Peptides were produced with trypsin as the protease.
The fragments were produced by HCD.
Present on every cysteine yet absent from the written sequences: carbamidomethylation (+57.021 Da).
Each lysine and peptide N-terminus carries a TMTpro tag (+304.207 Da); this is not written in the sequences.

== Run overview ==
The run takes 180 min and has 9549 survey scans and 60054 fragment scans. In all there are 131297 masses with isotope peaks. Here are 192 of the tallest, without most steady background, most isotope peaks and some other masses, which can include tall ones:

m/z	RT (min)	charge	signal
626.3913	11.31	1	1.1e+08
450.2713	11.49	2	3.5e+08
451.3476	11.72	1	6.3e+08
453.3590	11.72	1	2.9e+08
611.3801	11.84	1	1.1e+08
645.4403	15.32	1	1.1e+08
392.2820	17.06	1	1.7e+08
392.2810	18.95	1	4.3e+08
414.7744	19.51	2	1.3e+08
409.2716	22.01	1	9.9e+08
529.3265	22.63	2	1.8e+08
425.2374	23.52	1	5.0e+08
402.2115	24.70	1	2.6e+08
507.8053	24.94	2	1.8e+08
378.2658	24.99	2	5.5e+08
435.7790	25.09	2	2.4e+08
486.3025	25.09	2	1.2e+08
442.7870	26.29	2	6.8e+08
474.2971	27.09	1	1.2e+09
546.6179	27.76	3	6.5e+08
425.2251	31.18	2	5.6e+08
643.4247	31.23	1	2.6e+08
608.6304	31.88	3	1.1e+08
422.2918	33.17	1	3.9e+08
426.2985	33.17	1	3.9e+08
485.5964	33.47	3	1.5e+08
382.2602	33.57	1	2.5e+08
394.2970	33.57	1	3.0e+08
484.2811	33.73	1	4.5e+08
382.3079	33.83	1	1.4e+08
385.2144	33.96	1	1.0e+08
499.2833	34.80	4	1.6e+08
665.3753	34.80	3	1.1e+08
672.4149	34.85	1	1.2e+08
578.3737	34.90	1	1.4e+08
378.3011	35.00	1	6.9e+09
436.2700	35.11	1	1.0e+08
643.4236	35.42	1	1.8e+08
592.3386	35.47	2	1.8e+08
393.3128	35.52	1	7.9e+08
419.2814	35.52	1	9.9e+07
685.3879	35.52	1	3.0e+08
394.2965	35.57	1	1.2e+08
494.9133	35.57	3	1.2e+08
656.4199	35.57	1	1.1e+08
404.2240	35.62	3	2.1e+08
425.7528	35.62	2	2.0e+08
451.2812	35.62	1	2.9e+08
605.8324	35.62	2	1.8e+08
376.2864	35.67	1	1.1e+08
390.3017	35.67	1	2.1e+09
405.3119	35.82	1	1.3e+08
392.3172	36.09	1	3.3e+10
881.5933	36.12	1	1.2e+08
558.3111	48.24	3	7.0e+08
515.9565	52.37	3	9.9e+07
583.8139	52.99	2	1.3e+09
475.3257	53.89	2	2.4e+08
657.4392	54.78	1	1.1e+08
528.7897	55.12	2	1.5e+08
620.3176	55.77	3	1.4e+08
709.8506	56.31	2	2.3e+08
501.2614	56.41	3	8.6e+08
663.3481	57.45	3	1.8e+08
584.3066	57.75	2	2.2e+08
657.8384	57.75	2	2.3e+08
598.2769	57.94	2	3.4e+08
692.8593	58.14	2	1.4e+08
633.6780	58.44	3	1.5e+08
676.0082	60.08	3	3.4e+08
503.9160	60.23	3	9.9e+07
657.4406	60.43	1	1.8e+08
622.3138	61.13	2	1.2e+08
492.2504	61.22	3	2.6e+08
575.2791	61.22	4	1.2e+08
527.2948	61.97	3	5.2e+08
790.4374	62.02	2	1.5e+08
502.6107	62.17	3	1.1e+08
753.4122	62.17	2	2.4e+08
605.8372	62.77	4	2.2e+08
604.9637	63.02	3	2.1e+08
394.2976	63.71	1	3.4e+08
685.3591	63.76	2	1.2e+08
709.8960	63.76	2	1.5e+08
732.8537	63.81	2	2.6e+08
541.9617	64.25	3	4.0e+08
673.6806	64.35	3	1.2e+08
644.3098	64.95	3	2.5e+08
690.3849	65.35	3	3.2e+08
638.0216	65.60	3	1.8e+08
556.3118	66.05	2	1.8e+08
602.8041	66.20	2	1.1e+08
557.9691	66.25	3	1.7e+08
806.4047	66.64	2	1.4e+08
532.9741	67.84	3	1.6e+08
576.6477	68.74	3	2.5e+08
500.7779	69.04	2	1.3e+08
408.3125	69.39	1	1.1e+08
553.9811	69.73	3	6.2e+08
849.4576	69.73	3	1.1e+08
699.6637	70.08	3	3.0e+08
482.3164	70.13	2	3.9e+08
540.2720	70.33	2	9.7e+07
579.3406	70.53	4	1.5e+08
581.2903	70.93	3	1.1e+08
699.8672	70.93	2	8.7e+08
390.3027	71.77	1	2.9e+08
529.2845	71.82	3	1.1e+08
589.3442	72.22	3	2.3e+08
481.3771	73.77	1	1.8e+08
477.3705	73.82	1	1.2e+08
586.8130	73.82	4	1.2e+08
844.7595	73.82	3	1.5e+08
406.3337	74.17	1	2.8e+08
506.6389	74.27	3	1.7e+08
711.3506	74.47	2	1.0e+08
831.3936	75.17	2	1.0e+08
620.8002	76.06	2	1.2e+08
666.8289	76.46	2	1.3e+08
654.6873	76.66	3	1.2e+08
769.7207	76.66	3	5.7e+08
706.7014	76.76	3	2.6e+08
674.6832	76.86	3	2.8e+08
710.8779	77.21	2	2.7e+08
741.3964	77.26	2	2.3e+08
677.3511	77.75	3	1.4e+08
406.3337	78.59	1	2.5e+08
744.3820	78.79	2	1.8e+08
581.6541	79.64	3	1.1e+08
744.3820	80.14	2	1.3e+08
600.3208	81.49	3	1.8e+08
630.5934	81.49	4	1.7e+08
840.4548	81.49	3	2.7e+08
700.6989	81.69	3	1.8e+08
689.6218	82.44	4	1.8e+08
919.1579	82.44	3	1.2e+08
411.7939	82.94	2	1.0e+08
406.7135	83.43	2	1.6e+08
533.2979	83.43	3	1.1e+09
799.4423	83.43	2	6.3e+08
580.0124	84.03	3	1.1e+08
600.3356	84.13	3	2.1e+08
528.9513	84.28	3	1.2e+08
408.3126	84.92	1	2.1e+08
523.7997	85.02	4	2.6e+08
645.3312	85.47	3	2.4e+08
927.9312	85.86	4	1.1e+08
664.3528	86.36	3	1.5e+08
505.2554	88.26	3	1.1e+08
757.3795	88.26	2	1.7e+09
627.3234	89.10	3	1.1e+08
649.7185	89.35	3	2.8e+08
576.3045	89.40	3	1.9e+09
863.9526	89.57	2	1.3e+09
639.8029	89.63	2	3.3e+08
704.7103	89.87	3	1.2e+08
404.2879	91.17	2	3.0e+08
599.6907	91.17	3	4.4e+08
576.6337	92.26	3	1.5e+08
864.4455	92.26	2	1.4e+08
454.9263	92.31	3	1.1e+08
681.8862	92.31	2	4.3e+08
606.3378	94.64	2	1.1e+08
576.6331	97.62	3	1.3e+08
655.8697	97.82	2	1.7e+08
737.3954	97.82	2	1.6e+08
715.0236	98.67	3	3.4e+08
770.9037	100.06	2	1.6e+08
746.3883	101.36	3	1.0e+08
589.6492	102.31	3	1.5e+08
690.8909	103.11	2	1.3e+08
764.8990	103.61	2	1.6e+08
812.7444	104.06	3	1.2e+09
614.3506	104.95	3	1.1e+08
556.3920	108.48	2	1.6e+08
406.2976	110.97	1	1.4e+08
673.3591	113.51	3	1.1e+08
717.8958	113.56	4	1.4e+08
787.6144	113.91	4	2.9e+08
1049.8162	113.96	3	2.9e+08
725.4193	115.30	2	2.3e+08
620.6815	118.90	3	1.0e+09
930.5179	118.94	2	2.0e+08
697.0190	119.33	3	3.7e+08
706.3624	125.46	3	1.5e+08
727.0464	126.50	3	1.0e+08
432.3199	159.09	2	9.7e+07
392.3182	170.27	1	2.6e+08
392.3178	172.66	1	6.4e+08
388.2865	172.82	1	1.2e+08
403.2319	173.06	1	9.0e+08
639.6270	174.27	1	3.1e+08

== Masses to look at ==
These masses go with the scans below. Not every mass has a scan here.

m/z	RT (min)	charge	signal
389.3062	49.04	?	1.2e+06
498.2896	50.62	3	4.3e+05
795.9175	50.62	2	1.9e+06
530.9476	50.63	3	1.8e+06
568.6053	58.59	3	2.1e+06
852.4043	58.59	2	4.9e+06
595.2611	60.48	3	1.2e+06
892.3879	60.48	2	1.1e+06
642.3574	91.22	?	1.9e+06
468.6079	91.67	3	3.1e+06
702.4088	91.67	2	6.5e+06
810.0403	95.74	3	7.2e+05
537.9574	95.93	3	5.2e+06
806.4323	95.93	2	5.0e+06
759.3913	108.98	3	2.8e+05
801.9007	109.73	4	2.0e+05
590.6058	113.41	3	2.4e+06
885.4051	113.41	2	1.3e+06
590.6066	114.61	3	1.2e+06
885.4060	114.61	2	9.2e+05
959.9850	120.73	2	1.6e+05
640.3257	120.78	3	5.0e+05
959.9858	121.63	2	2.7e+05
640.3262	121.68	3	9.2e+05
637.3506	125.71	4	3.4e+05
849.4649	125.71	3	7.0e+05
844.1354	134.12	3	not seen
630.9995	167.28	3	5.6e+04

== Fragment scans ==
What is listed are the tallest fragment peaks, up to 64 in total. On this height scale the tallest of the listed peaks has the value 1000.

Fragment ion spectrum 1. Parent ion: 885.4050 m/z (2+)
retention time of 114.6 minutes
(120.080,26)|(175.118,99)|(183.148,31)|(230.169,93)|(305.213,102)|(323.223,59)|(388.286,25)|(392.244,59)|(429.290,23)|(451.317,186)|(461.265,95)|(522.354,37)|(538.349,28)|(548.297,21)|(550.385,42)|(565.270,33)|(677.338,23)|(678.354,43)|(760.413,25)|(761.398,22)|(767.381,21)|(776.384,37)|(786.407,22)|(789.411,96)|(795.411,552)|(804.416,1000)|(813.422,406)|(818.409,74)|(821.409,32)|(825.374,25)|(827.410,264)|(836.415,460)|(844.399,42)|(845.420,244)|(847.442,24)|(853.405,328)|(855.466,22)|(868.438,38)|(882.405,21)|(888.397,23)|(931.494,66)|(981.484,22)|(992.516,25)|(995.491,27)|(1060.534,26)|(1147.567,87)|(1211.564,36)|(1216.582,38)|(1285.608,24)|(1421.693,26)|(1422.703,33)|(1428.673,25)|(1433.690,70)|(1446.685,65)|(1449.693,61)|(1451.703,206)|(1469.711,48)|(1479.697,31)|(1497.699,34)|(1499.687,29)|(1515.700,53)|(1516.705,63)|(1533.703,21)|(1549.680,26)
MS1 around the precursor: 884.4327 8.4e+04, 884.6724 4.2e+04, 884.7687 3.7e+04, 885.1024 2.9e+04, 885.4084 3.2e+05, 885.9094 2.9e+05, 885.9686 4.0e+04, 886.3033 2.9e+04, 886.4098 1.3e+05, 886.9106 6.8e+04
Peptide call: SS(+79.97)SELGM(+15.99)IFNER [90%]
Peak assignments: 836.415 precursor-H3PO4++ | 853.405 precursor-CH4SO++ | 305.213 intact tag | 175.118 y1+ | 461.265 b2-H3PO4+ | 1147.567 y10-CH4SO+ | 818.409 y7-CH4SO+ | 931.494 y8-CH4SO+ | 392.244 b1+ | 678.354 y5+ | 1211.564 y10+ | 1497.699 b11-H3PO4+ | 565.270 y4+ | 995.491 y8+ | 120.080 F immonium | 1060.534 y9-CH4SO+ | 847.442 b6-H3PO4+ | 677.338 b4-H3PO4+ | 888.397 b5+ | 882.405 y7+ | 548.297 b3-H3PO4+

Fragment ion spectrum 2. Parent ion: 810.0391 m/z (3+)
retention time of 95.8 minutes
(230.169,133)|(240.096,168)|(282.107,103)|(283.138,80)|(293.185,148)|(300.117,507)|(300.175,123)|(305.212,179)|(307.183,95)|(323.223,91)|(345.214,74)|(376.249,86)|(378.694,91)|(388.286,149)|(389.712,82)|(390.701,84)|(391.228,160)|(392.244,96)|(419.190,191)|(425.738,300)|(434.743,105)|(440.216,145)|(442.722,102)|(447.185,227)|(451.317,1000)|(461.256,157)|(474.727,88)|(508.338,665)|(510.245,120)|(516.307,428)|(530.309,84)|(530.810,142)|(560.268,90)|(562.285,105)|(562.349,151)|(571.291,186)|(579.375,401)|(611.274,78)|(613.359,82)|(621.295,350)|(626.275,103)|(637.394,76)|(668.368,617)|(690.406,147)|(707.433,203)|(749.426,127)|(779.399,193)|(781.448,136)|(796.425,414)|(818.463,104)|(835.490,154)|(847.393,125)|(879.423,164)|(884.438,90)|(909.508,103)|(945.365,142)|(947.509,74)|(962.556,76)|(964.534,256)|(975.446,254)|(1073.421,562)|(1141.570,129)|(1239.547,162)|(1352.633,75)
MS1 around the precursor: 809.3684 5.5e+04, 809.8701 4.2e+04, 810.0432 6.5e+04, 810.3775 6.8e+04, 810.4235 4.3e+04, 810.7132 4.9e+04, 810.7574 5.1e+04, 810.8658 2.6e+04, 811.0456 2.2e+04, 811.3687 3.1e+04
Peptide call: SCS(+79.97)PEQPSDFIQCGK [99%]
Peak assignments: 451.317 y1+ | 508.338 y2+ | 668.368 y3+ | 1073.421 b6+ | 300.117 int. PSD | 796.425 y4+ | 621.295 b3-H3PO4+ | 975.446 b6-H3PO4+ | 447.185 int. PSDF | 779.399 y4-NH3+ | 305.212 intact tag | 945.365 b5+ | 847.393 b5-H3PO4+ | 909.508 y5+ | 282.107 int. PSD-H2O | 392.244 b1+ | 560.268 int. PSDFI

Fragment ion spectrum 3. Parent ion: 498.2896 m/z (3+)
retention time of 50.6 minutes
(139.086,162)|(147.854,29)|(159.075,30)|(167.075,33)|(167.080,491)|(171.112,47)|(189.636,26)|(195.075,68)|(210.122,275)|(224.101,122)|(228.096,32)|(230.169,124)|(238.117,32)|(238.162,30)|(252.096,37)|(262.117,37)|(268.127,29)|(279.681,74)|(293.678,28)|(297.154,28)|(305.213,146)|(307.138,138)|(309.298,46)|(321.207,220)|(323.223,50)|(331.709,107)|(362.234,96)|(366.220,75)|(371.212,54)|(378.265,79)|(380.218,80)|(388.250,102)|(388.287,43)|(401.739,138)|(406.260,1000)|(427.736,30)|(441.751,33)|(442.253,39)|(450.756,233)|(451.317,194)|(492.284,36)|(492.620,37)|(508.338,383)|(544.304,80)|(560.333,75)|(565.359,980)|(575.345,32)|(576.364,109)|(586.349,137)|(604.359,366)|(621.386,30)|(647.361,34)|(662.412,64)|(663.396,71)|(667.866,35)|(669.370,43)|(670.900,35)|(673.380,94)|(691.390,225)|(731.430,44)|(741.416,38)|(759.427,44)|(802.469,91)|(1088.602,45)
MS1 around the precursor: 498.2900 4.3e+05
Peptide call: TPTSAS(-18.01)PGGK [90%]
Peak assignments: 406.260 b1+ | 565.359 y3+ | 167.080 int. S(-18.01)P | 508.338 y2+ | 604.359 b3+ | 691.390 b4+ | 451.317 y1+ | 139.086 int. S(-18.01)P-CO | 305.213 intact tag | 401.739 y6++ | 586.349 b3-H2O+ | 224.101 int. S(-18.01)PG | 576.364 a3+ | 331.709 y4++ | 673.380 b4-H2O+ | 802.469 y6+ | 544.304 y9++ | 378.265 a1+ | 366.220 y5++ | 663.396 a4+ | 662.412 y4+ | 731.430 y5+ | 492.620 precursor-H2O+++ M+1 | 492.284 precursor-H2O+++ | 238.117 int. AS(-18.01)P | 228.096 int. SAS(-18.01) | 159.075 int. SA

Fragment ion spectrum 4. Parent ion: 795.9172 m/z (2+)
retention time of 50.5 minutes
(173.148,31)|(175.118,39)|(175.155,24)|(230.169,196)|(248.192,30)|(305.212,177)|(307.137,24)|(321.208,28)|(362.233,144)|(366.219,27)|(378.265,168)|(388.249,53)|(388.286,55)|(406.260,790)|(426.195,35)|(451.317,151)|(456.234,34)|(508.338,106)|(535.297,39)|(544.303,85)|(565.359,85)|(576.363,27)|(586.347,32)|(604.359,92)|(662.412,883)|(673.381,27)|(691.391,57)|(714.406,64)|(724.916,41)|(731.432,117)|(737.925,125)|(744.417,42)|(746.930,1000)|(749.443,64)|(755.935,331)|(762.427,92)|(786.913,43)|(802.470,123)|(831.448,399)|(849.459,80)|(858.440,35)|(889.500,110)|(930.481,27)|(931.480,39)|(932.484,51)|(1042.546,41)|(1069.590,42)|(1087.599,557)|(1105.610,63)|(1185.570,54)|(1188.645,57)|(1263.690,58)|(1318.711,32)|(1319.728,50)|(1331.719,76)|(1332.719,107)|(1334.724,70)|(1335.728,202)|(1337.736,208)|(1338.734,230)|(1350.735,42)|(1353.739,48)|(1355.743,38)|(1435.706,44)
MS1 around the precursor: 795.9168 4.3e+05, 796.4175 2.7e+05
Relative to scan 3, the neutral mass is about 97.97 Da heavier. The peaks in common include that scan's b1+, b3+, b4+, y1+, y2+, y3+ and y4+.
Peptide call: TPTSAS(+79.97)PGGK [99%]
Peak assignments: 746.930 precursor-H3PO4++ | 662.412 y4+ | 406.260 b1+ | 1087.599 y9-H3PO4+ | 831.448 b6-H3PO4+ | 305.212 intact tag | 378.265 a1+ | 451.317 y1+ | 802.470 y6-H3PO4+ | 731.432 y5-H3PO4+ | 889.500 y7-H3PO4+ | 508.338 y2+ | 762.427 b5+ | 604.359 b3+ | 565.359 y3+ | 544.303 y9-H3PO4++ | 691.391 b4+ | 1185.570 y9+ | 786.913 precursor-H2O++ | 744.417 b5-H2O+ | 1042.546 b9-H3PO4+ | 586.347 b3-H2O+ | 366.219 y5-H3PO4++ | 576.363 a3+ | 673.381 b4-H2O+

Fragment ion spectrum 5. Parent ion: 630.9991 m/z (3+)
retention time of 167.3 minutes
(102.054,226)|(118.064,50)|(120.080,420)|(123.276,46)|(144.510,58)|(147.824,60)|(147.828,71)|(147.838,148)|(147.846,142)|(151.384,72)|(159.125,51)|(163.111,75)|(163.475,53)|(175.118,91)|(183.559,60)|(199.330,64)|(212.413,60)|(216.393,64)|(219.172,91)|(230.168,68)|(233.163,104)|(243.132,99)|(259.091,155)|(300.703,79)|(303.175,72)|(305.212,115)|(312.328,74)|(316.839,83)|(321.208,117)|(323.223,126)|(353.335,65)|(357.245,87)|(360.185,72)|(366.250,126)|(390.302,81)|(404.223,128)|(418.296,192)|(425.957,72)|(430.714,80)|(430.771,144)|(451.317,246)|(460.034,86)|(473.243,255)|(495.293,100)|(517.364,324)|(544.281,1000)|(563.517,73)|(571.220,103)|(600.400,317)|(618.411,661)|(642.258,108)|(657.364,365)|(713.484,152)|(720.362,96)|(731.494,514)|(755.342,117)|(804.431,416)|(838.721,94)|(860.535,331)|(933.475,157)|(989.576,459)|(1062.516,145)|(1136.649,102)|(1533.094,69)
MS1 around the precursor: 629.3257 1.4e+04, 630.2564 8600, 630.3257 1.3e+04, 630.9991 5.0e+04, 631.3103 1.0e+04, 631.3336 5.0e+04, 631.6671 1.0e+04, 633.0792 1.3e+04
Peptide call: LVTLEEFLAS(+79.97)TQR [95%]
Peak assignments: 544.281 y5-H3PO4+ | 618.411 b3+ | 731.494 b4+ | 989.576 b6+ | 120.080 F immonium | 804.431 y7-H3PO4+ | 657.364 y6-H3PO4+ | 860.535 b5+ | 517.364 b2+ | 600.400 b3-H2O+ | 473.243 y4-H3PO4+ | 102.054 E immonium | 418.296 b1+ | 933.475 y8-H3PO4+ | 259.091 int. EE | 713.484 b4-H2O+ | 1062.516 y9-H3PO4+ | 404.223 y3+ | 755.342 y6+ | 305.212 intact tag | 642.258 y5+ | 571.220 y4+ | 1136.649 b7+ | 243.132 int. LE | 175.118 y1+ | 390.302 a1+ | 303.175 y2+

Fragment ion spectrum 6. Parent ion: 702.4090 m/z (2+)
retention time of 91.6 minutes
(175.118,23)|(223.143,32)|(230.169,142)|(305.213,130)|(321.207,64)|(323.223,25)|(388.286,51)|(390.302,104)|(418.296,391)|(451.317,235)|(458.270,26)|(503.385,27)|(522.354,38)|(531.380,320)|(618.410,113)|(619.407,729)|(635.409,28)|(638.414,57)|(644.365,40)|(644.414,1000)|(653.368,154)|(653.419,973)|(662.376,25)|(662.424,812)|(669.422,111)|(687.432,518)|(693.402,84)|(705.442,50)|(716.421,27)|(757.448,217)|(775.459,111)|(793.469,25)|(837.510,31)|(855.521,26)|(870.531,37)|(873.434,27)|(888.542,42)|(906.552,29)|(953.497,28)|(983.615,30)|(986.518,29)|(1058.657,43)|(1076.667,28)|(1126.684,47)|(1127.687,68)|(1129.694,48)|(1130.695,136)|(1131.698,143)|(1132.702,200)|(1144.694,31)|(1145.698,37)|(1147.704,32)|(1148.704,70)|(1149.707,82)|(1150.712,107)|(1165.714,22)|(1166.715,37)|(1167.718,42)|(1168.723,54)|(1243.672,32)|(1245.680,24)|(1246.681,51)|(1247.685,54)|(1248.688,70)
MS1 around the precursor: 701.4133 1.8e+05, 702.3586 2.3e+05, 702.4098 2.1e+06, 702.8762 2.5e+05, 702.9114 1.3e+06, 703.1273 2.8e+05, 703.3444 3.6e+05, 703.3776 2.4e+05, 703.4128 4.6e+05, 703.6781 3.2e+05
Peptide call: LLSS(+79.97)PAK [99%]
Peak assignments: 653.419 precursor-H3PO4++ | 619.407 y3+ | 687.432 b4-H3PO4+ | 418.296 b1+ | 531.380 b2+ | 451.317 y1+ | 305.213 intact tag | 618.410 b3+ | 775.459 y5-H3PO4+ | 390.302 a1+ | 693.402 precursor-H2O++ | 888.542 y6-H3PO4+ | 522.354 y2+ | 986.518 y6+ | 953.497 b6+ | 503.385 a2+ | 873.434 y5+ | 855.521 b6-H3PO4+

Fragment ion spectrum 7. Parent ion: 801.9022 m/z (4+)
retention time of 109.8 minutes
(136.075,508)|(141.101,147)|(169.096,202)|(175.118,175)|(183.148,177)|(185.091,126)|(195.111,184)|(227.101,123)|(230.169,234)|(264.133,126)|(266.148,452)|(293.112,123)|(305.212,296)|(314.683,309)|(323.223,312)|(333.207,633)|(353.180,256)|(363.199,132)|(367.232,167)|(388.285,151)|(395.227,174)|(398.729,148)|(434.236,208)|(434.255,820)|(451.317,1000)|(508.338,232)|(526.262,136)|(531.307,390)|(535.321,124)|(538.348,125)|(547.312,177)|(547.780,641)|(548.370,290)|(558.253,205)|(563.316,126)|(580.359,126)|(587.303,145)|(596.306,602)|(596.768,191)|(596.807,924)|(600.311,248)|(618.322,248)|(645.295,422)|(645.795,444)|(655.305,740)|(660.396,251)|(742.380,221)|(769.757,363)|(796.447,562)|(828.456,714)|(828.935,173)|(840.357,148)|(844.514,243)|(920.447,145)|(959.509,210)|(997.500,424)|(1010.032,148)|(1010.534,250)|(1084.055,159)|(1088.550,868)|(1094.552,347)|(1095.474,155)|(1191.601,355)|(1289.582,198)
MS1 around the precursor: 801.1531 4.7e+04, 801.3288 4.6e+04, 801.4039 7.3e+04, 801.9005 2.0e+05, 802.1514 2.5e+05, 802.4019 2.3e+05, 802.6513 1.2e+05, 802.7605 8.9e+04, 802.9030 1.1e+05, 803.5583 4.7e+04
Peptide call: EPPPAYEPPAPAPSPLPPPSAPSVQSS(+79.97)R [40%]; else EPPPAYEPPAPAPSPLPPPSAPS(+79.97)VQSSR [30%]; else EPPPAYEPPAPAPSPLPPPSAPSVQS(+79.97)SR [20%]; else other [10%]
Localization is not certain.
Peak assignments (top candidate): 1088.550 b7+ | 434.255 b1+ | 655.305 int. PPPAYE | 547.780 y11-H3PO4++ | 596.306 y12-H3PO4++ | 796.447 b5+ | 136.075 Y immonium | 266.148 int. PPA | 645.795 y12++ M+1 | 997.500 y10-H3PO4+ | 645.295 y12++ | 531.307 b2+ | 1191.601 y12-H3PO4+ | 1094.552 y11-H3PO4+ | 305.212 intact tag | 353.180 int. PAPS | 1010.534 y21-H3PO4++ M+1 | 742.380 y7-H3PO4+ | 959.509 b6+ | 434.236 int. PPAPA | 558.253 int. PPAYE | 1289.582 y12+ | 596.768 y11++ | 175.118 y1+ | 395.227 int. PSPL | 828.935 y17-H3PO4++ | 1095.474 y10+ | 840.357 y7+ | 1010.032 y21-H3PO4++ | 526.262 int. PPPAY | 363.199 int. PPPA | 563.316 int. PAPSPL

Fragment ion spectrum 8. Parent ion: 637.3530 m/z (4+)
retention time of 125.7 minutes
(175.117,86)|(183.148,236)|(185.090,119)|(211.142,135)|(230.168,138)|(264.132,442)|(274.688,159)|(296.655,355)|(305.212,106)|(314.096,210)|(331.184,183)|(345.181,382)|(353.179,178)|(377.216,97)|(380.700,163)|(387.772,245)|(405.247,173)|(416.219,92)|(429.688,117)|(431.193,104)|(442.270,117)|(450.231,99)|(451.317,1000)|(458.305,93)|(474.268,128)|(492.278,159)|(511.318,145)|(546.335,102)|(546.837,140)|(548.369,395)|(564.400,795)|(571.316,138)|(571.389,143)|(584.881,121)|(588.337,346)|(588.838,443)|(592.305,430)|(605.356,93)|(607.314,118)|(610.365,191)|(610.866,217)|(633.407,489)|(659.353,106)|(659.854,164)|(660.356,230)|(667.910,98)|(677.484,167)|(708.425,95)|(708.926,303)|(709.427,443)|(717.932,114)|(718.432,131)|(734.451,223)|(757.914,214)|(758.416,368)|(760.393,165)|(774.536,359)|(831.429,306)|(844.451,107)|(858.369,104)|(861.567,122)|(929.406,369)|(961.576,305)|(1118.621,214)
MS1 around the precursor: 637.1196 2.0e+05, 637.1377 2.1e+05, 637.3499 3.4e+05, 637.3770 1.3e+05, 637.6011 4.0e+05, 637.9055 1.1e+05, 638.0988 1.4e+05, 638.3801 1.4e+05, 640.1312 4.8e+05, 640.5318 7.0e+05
Peptide call: M(+15.99)AS(+79.97)PAAPSPAPPPISPIIK [95%]
Peak assignments: 451.317 y1+ | 564.400 y2+ | 633.407 y9++ | 592.305 b3-H3PO4+ | 929.406 b6+ | 774.536 y4+ | 831.429 b6-H3PO4+ | 387.772 y4++ | 353.179 int. APSP | 405.247 int. PPPI | 677.484 y3+ | 760.393 b5-H3PO4+ | 492.278 int. PPPIS | 861.567 y5+ | 584.881 y8++ | 305.212 intact tag | 858.369 b5+ | 450.231 int. PSPAP

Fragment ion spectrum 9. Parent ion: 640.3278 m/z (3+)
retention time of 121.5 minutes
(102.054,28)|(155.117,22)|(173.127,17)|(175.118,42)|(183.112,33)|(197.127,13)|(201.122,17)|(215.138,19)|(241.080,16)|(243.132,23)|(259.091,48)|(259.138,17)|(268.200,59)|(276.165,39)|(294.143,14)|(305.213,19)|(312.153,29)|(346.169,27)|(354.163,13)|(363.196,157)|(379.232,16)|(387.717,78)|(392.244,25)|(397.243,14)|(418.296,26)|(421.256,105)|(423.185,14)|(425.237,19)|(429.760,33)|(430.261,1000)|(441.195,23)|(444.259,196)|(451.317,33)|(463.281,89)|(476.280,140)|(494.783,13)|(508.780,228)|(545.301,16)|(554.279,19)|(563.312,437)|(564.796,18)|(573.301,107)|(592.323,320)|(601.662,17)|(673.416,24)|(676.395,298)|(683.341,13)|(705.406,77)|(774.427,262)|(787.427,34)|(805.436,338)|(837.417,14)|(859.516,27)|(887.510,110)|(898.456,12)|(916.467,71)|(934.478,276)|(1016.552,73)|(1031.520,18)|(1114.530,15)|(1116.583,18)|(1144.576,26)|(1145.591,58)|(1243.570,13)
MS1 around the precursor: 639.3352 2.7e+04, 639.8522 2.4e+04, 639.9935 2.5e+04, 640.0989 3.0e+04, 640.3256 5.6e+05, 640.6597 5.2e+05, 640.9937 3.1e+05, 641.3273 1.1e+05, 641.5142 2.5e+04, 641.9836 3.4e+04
Peptide call: SAELS(+79.97)LEELSISTR [99%]
Peak assignments: 563.312 y5+ | 805.436 y7+ | 592.323 b3+ | 676.395 y6+ | 934.478 y8+ | 774.427 b5-H3PO4+ | 363.196 y3+ | 476.280 y4+ | 887.510 b6-H3PO4+ | 463.281 b2+ | 705.406 b4+ | 1016.552 b7-H3PO4+ | 916.467 y8-H2O+ | 1145.591 b8-H3PO4+ | 259.091 int. EE | 175.118 y1+ | 276.165 y2+ | 787.427 y7-H2O+ | 183.112 int. LS-H2O | 102.054 E immonium | 346.169 y3-NH3+ | 392.244 b1+ | 243.132 int. EL | 215.138 int. EL-CO | 305.213 intact tag | 1116.583 y10-H3PO4+ | 259.138 y2-NH3+ | 201.122 int. LS | 173.127 int. LS-CO | 241.080 int. EE-H2O | 545.301 y5-H2O+ | 1114.530 b7+ | 1243.570 b8+

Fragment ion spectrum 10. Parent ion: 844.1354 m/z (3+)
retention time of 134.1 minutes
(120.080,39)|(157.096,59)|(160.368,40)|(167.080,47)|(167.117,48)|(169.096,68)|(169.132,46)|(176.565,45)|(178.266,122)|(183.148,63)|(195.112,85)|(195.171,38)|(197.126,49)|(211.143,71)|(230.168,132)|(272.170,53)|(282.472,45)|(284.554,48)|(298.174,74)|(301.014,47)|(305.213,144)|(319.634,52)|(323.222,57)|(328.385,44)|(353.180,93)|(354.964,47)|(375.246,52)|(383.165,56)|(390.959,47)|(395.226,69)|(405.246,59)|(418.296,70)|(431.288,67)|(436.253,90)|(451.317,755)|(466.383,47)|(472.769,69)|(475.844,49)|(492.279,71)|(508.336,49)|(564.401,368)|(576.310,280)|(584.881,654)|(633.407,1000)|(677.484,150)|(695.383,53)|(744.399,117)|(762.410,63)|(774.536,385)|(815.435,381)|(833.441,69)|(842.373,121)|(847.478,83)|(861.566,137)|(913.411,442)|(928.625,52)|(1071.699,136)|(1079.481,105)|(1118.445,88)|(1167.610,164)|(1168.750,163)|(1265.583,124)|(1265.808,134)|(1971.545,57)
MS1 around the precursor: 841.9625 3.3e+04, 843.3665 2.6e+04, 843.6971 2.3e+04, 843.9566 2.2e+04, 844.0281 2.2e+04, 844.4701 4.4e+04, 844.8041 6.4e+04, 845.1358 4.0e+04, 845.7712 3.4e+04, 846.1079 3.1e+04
Against scan 8, the neutral mass is about 16.00 Da lighter. Shared peaks include scan 8's y1+, y2+, y3+, y4+, y5+, y8++ and y9++. Shifted by that mass: scan 8's b5+ to 842.373, b6+ to 913.411.
Peptide call: MAS(+79.97)PAAPSPAPPPISPIIK [98%]
Peak assignments: 633.407 y9++ | 451.317 y1+ | 584.881 y8++ | 913.411 b6+ | 774.536 y4+ | 815.435 b6-H3PO4+ | 564.401 y2+ | 576.310 b3-H3PO4+ | 1167.610 b10-H3PO4+ | 1168.750 y8+ | 677.484 y3+ | 305.213 intact tag | 861.566 y5+ | 1071.699 y7+ | 1265.808 y9+ | 1265.583 b10+ | 842.373 b5+ | 744.399 b5-H3PO4+ | 1079.481 b8-H2O+ | 353.180 int. APSP | 436.253 b1+ | 195.112 int. PP | 298.174 int. PIS | 211.143 int. PI | 492.279 int. PPPIS | 395.226 int. PPIS | 169.096 int. PA | 431.288 y5++ | 183.148 int. PI-CO | 405.246 int. PPPI | 167.117 int. PP-CO

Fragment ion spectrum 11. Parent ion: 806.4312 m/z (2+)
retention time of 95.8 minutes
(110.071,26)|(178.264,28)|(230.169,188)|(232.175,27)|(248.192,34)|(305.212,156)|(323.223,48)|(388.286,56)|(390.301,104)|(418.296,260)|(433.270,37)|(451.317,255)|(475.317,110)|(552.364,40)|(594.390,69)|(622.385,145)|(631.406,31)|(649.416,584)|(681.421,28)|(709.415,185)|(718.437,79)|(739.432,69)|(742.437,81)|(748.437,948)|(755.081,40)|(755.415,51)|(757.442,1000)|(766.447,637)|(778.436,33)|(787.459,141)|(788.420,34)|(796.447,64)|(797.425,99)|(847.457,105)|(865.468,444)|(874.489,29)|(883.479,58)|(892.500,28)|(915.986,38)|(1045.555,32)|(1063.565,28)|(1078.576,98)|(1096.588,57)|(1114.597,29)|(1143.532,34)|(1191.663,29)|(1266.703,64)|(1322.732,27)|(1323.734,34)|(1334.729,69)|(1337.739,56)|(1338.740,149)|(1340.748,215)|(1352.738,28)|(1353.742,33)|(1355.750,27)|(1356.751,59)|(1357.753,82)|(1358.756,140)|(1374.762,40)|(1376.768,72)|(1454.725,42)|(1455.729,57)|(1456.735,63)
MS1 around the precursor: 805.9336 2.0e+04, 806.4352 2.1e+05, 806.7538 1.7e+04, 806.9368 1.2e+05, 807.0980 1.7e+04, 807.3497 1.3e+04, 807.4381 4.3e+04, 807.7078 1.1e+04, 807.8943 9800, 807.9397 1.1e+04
Peptide call: LGFSSS(+79.97)PTK [99%]
Peak assignments: 757.442 precursor-H3PO4++ | 649.416 y3+ | 865.468 b6-H3PO4+ | 418.296 b1+ | 451.317 y1+ | 709.415 b4+ | 305.212 intact tag | 622.385 b3+ | 475.317 b2+ | 390.301 a1+ | 797.425 precursor-H2O++ | 718.437 y4-H3PO4+ | 594.390 a3+ | 796.447 b5+ | 1096.588 y8-H3PO4+ | 552.364 y2+ | 1143.532 b8-H2O+ | 778.436 b5-H2O+ | 631.406 y3-H2O+ | 681.421 a4+ | 892.500 y6-H3PO4+ | 1063.565 b8-H3PO4+

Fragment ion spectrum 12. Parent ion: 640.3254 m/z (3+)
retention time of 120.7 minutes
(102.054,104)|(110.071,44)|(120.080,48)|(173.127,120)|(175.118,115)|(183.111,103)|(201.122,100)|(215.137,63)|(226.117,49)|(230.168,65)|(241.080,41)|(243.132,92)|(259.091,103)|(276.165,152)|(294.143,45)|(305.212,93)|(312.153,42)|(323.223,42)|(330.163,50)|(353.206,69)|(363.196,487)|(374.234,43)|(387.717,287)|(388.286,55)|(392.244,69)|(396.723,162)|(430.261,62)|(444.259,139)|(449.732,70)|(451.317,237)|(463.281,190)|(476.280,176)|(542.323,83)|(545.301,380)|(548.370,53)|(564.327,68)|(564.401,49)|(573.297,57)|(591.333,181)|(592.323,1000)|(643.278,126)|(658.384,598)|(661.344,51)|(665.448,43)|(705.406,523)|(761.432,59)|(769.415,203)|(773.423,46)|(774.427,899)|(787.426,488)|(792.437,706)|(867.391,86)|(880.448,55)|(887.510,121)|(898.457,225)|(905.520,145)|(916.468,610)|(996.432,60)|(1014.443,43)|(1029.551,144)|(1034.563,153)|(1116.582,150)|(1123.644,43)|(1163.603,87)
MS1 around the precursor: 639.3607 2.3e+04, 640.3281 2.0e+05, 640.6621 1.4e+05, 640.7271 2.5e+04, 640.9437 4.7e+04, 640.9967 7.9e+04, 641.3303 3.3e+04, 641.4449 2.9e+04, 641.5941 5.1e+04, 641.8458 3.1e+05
Same precursor as scan 9. A modification may sit on another residue here, which would move the fragments between the two sites. Shared peaks include that scan's b1+, b2+, b3+, b4+, y1+, y2+, y3+ and y4+.
Peptide call: SAELSLEELS(+79.97)ISTR [99%]
Peak assignments: 592.323 b3+ | 774.427 b5-H2O+ | 792.437 b5+ | 916.468 y8-H3PO4+ | 658.384 y6-H3PO4+ | 705.406 b4+ | 787.426 y7-H3PO4+ | 363.196 y3+ | 545.301 y5-H3PO4+ | 463.281 b2+ | 476.280 y4+ | 1034.563 b7+ | 276.165 y2+ | 1116.582 y10-H3PO4+ | 905.520 b6+ | 1029.551 y9-H3PO4+ | 643.278 y5+ | 887.510 b6-H2O+ | 173.127 int. LS-CO | 175.118 y1+ | 102.054 E immonium | 183.111 int. LS-H2O | 259.091 int. EE | 201.122 int. LS | 305.212 intact tag | 243.132 int. EL | 1163.603 b8+ | 867.391 y7-H2O+ | 392.244 b1+ | 564.327 a3+ | 215.137 int. EL-CO | 996.432 y8-H2O+ | 330.163 int. ELS | 1014.443 y8+ | 312.153 int. ELS-H2O | 241.080 int. EE-H2O

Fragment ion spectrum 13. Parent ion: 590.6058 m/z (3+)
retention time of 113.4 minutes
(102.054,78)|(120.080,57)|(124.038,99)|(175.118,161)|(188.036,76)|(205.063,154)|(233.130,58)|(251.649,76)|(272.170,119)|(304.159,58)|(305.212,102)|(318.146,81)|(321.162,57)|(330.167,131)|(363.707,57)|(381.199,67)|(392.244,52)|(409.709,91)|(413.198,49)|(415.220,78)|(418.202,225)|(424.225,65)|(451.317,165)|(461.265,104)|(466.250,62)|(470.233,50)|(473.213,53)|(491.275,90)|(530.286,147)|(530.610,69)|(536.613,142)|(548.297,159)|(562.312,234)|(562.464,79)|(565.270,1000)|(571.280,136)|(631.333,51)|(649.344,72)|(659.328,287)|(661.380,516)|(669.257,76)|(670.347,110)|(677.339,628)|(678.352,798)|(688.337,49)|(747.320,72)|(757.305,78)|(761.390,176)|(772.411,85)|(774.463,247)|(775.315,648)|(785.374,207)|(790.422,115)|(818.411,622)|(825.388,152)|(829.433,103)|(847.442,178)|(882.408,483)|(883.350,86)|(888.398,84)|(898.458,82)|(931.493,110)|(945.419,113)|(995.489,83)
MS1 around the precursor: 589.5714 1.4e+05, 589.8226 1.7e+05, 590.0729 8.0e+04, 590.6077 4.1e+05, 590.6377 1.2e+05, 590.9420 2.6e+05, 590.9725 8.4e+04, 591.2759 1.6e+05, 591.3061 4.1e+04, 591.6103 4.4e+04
The same neutral mass as scan 1, at another charge. Shared peaks include that scan's b1+, b5+, y1+, y4+, y5+, y7+ and y8+.
Peptide call: SS(+79.97)SELGM(+15.99)IFNER [90%]; else SSS(+79.97)ELGM(+15.99)IFNER [5%]
Localization is not certain.
Peak assignments (top candidate): 565.270 y4+ | 678.352 y5+ | 775.315 b4+ | 677.339 b4-H3PO4+ | 818.411 y7-CH4SO+ | 882.408 y7+ | 418.202 y3+ | 847.442 b6-H3PO4+ | 761.390 y6-CH4SO+ | 175.118 y1+ | 548.297 b3-H3PO4+ | 205.063 int. GM(+15.99) | 825.388 y6+ | 790.422 b5-H3PO4+ | 945.419 b6+ | 931.493 y8-CH4SO+ | 461.265 b2-H3PO4+ | 305.212 intact tag | 888.398 b5+ | 995.489 y8+ | 318.146 int. LGM(+15.99) | 102.054 E immonium | 757.305 b4-H2O+ | 747.320 a4+ | 381.199 y6-CH4SO++ | 304.159 y2+ | 120.080 F immonium | 392.244 b1+ | 413.198 y6++

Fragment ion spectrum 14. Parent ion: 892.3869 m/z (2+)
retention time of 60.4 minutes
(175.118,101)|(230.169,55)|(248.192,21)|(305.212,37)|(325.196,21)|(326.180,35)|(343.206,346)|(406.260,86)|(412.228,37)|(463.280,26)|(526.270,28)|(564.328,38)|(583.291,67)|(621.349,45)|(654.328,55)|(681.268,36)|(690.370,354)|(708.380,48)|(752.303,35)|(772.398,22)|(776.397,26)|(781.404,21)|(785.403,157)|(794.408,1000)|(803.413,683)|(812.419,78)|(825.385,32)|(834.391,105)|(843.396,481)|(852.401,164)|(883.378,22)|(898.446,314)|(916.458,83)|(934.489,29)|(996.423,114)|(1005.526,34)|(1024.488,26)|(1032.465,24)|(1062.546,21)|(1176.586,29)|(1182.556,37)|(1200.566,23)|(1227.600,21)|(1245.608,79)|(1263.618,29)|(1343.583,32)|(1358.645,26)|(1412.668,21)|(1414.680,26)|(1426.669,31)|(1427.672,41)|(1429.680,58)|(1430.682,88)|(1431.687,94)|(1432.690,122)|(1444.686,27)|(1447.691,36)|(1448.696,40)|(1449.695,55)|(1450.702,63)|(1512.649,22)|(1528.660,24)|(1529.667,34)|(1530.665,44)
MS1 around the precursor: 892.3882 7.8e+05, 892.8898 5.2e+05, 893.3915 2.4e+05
Peptide call: TGTGS(+79.97)PFAGNS(+79.97)PAR [99%]
Peak assignments: 843.396 precursor-H3PO4++ | 690.370 b5-H3PO4+ | 343.206 y3+ | 898.446 y9-H3PO4+ | 996.423 y9+ | 175.118 y1+ | 406.260 b1+ | 583.291 y6-H3PO4+ | 654.328 y7-H3PO4+ | 621.349 b4+ | 564.328 b3+ | 412.228 y4-H3PO4+ | 305.212 intact tag | 681.268 y6+ | 326.180 y3-NH3+ | 752.303 y7+ | 1005.526 b8-H3PO4+ | 1343.583 b11-H3PO4+ | 934.489 b7-H3PO4+ | 1176.586 b10-H3PO4+ | 526.270 y5-H3PO4+ | 463.280 b2+ | 1032.465 b7+ | 883.378 precursor-H2O++ | 325.196 y3-H2O+ | 1062.546 b9-H3PO4+

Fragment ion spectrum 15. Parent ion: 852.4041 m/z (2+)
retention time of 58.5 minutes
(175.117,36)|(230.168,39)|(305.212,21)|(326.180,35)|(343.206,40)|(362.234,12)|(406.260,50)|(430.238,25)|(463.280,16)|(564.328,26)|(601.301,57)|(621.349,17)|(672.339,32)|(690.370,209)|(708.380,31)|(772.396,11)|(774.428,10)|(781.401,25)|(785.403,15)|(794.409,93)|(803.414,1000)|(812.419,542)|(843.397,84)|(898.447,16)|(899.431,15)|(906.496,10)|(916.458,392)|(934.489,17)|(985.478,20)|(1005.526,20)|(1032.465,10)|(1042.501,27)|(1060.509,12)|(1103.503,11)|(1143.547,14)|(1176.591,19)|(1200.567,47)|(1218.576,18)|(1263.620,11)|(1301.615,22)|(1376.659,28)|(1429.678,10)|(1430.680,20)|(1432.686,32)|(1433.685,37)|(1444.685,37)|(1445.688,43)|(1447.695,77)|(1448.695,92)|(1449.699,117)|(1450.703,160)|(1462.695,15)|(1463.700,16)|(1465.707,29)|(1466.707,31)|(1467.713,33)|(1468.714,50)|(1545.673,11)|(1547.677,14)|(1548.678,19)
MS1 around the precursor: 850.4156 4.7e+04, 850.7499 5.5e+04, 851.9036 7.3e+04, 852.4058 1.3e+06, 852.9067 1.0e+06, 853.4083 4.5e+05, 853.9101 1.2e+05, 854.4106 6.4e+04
Against scan 14, this peptide measures about 79.97 Da lighter. The peaks in common include scan 14's b1+, b2+, b3+, b4+, b7+, y1+ and y3+. Moved by the same mass: scan 14's y6+ to 601.301, y7+ to 672.339, y9+ to 916.458.
Peptide call: TGTGS(+79.97)PFAGNSPAR [99%]
Peak assignments: 803.414 precursor-H3PO4++ | 916.458 y9+ | 690.370 b5-H3PO4+ | 843.397 precursor-H2O++ | 601.301 y6+ | 406.260 b1+ | 1200.567 y13-H3PO4+ | 343.206 y3+ | 175.117 y1+ | 326.180 y3-NH3+ | 672.339 y7+ | 1042.501 y11-H3PO4+ | 564.328 b3+ | 430.238 y4+ | 305.212 intact tag | 985.478 y10-H3PO4+ | 1005.526 b8-H3PO4+ | 1176.591 b10-H3PO4+ | 621.349 b4+ | 934.489 b7-H3PO4+ | 463.280 b2+ | 898.447 y9-H2O+ | 899.431 y9-NH3+ | 1143.547 y12-H3PO4+ | 1263.620 b11-H3PO4+ | 1103.503 b8+ | 1032.465 b7+

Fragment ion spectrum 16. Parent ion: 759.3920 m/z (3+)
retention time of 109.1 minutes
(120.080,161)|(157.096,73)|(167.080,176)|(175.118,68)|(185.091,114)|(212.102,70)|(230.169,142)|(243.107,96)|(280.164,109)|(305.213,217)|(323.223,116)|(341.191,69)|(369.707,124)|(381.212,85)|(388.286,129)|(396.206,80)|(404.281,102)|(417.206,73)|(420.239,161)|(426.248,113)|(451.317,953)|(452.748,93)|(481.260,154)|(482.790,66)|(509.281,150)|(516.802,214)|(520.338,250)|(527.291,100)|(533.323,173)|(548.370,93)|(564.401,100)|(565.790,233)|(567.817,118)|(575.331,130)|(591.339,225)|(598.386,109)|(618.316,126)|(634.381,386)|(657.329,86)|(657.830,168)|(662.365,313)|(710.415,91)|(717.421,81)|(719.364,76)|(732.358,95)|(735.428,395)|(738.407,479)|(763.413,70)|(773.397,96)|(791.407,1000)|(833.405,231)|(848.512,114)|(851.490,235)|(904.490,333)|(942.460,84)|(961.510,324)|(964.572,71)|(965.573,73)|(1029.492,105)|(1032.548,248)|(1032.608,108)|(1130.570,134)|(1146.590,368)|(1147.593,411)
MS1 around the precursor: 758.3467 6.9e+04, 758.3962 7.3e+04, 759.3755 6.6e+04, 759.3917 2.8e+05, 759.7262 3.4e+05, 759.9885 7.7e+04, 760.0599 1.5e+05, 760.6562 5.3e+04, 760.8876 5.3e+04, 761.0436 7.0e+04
Peptide call: DLEELGANPSLTNS(+79.97)K [99%]
Peak assignments: 791.407 b4+ | 451.317 y1+ | 1147.593 b8+ M+1 | 735.428 y4-H3PO4+ | 1146.590 b8+ | 904.490 b5+ | 961.510 b6+ | 662.365 b3+ | 520.338 y2-H3PO4+ | 1032.548 b7+ | 565.790 y7++ | 833.405 y4+ | 305.213 intact tag | 516.802 y7-H3PO4++ | 167.080 int. PS-H2O | 533.323 b2+ | 420.239 b1+ | 1130.570 y7+ | 618.316 y2+ | 848.512 y5-H3PO4+ | 185.091 int. PS | 243.107 int. GAN | 773.397 b4-H2O+ | 732.358 y3+ | 157.096 int. PS-CO | 417.206 y4++ | 763.413 a4+ | 212.102 int. NP

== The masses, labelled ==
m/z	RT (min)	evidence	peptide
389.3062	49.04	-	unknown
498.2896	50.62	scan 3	TPTSAS(-18.01)PGGK
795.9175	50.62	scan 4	TPTSAS(+79.97)PGGK
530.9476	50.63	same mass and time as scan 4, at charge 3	TPTSAS(+79.97)PGGK
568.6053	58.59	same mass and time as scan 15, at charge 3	TGTGS(+79.97)PFAGNSPAR
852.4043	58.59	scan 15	TGTGS(+79.97)PFAGNSPAR
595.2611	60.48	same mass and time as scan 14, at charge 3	TGTGS(+79.97)PFAGNS(+79.97)PAR
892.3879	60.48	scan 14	TGTGS(+79.97)PFAGNS(+79.97)PAR
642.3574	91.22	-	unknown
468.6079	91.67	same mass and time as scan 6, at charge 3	LLSS(+79.97)PAK
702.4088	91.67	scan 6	LLSS(+79.97)PAK
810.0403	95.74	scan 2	SCS(+79.97)PEQPSDFIQCGK
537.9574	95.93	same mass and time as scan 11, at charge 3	LGFSSS(+79.97)PTK
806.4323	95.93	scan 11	LGFSSS(+79.97)PTK
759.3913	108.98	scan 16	DLEELGANPSLTNS(+79.97)K
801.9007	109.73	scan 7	EPPPAYEPPAPAPSPLPPPSAPSVQSS(+79.97)R (site uncertain)
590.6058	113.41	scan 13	SS(+79.97)SELGM(+15.99)IFNER (site uncertain)
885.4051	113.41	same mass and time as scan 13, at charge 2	SS(+79.97)SELGM(+15.99)IFNER (site uncertain)
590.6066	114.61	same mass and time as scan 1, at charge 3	SS(+79.97)SELGM(+15.99)IFNER
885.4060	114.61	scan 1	SS(+79.97)SELGM(+15.99)IFNER
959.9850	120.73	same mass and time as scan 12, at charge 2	SAELSLEELS(+79.97)ISTR
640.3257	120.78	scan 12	SAELSLEELS(+79.97)ISTR
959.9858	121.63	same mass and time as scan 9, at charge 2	SAELS(+79.97)LEELSISTR
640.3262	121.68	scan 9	SAELS(+79.97)LEELSISTR
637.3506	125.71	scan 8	M(+15.99)AS(+79.97)PAAPSPAPPPISPIIK
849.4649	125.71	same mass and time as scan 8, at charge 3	M(+15.99)AS(+79.97)PAAPSPAPPPISPIIK
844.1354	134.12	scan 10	MAS(+79.97)PAAPSPAPPPISPIIK
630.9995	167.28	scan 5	LVTLEEFLAS(+79.97)TQR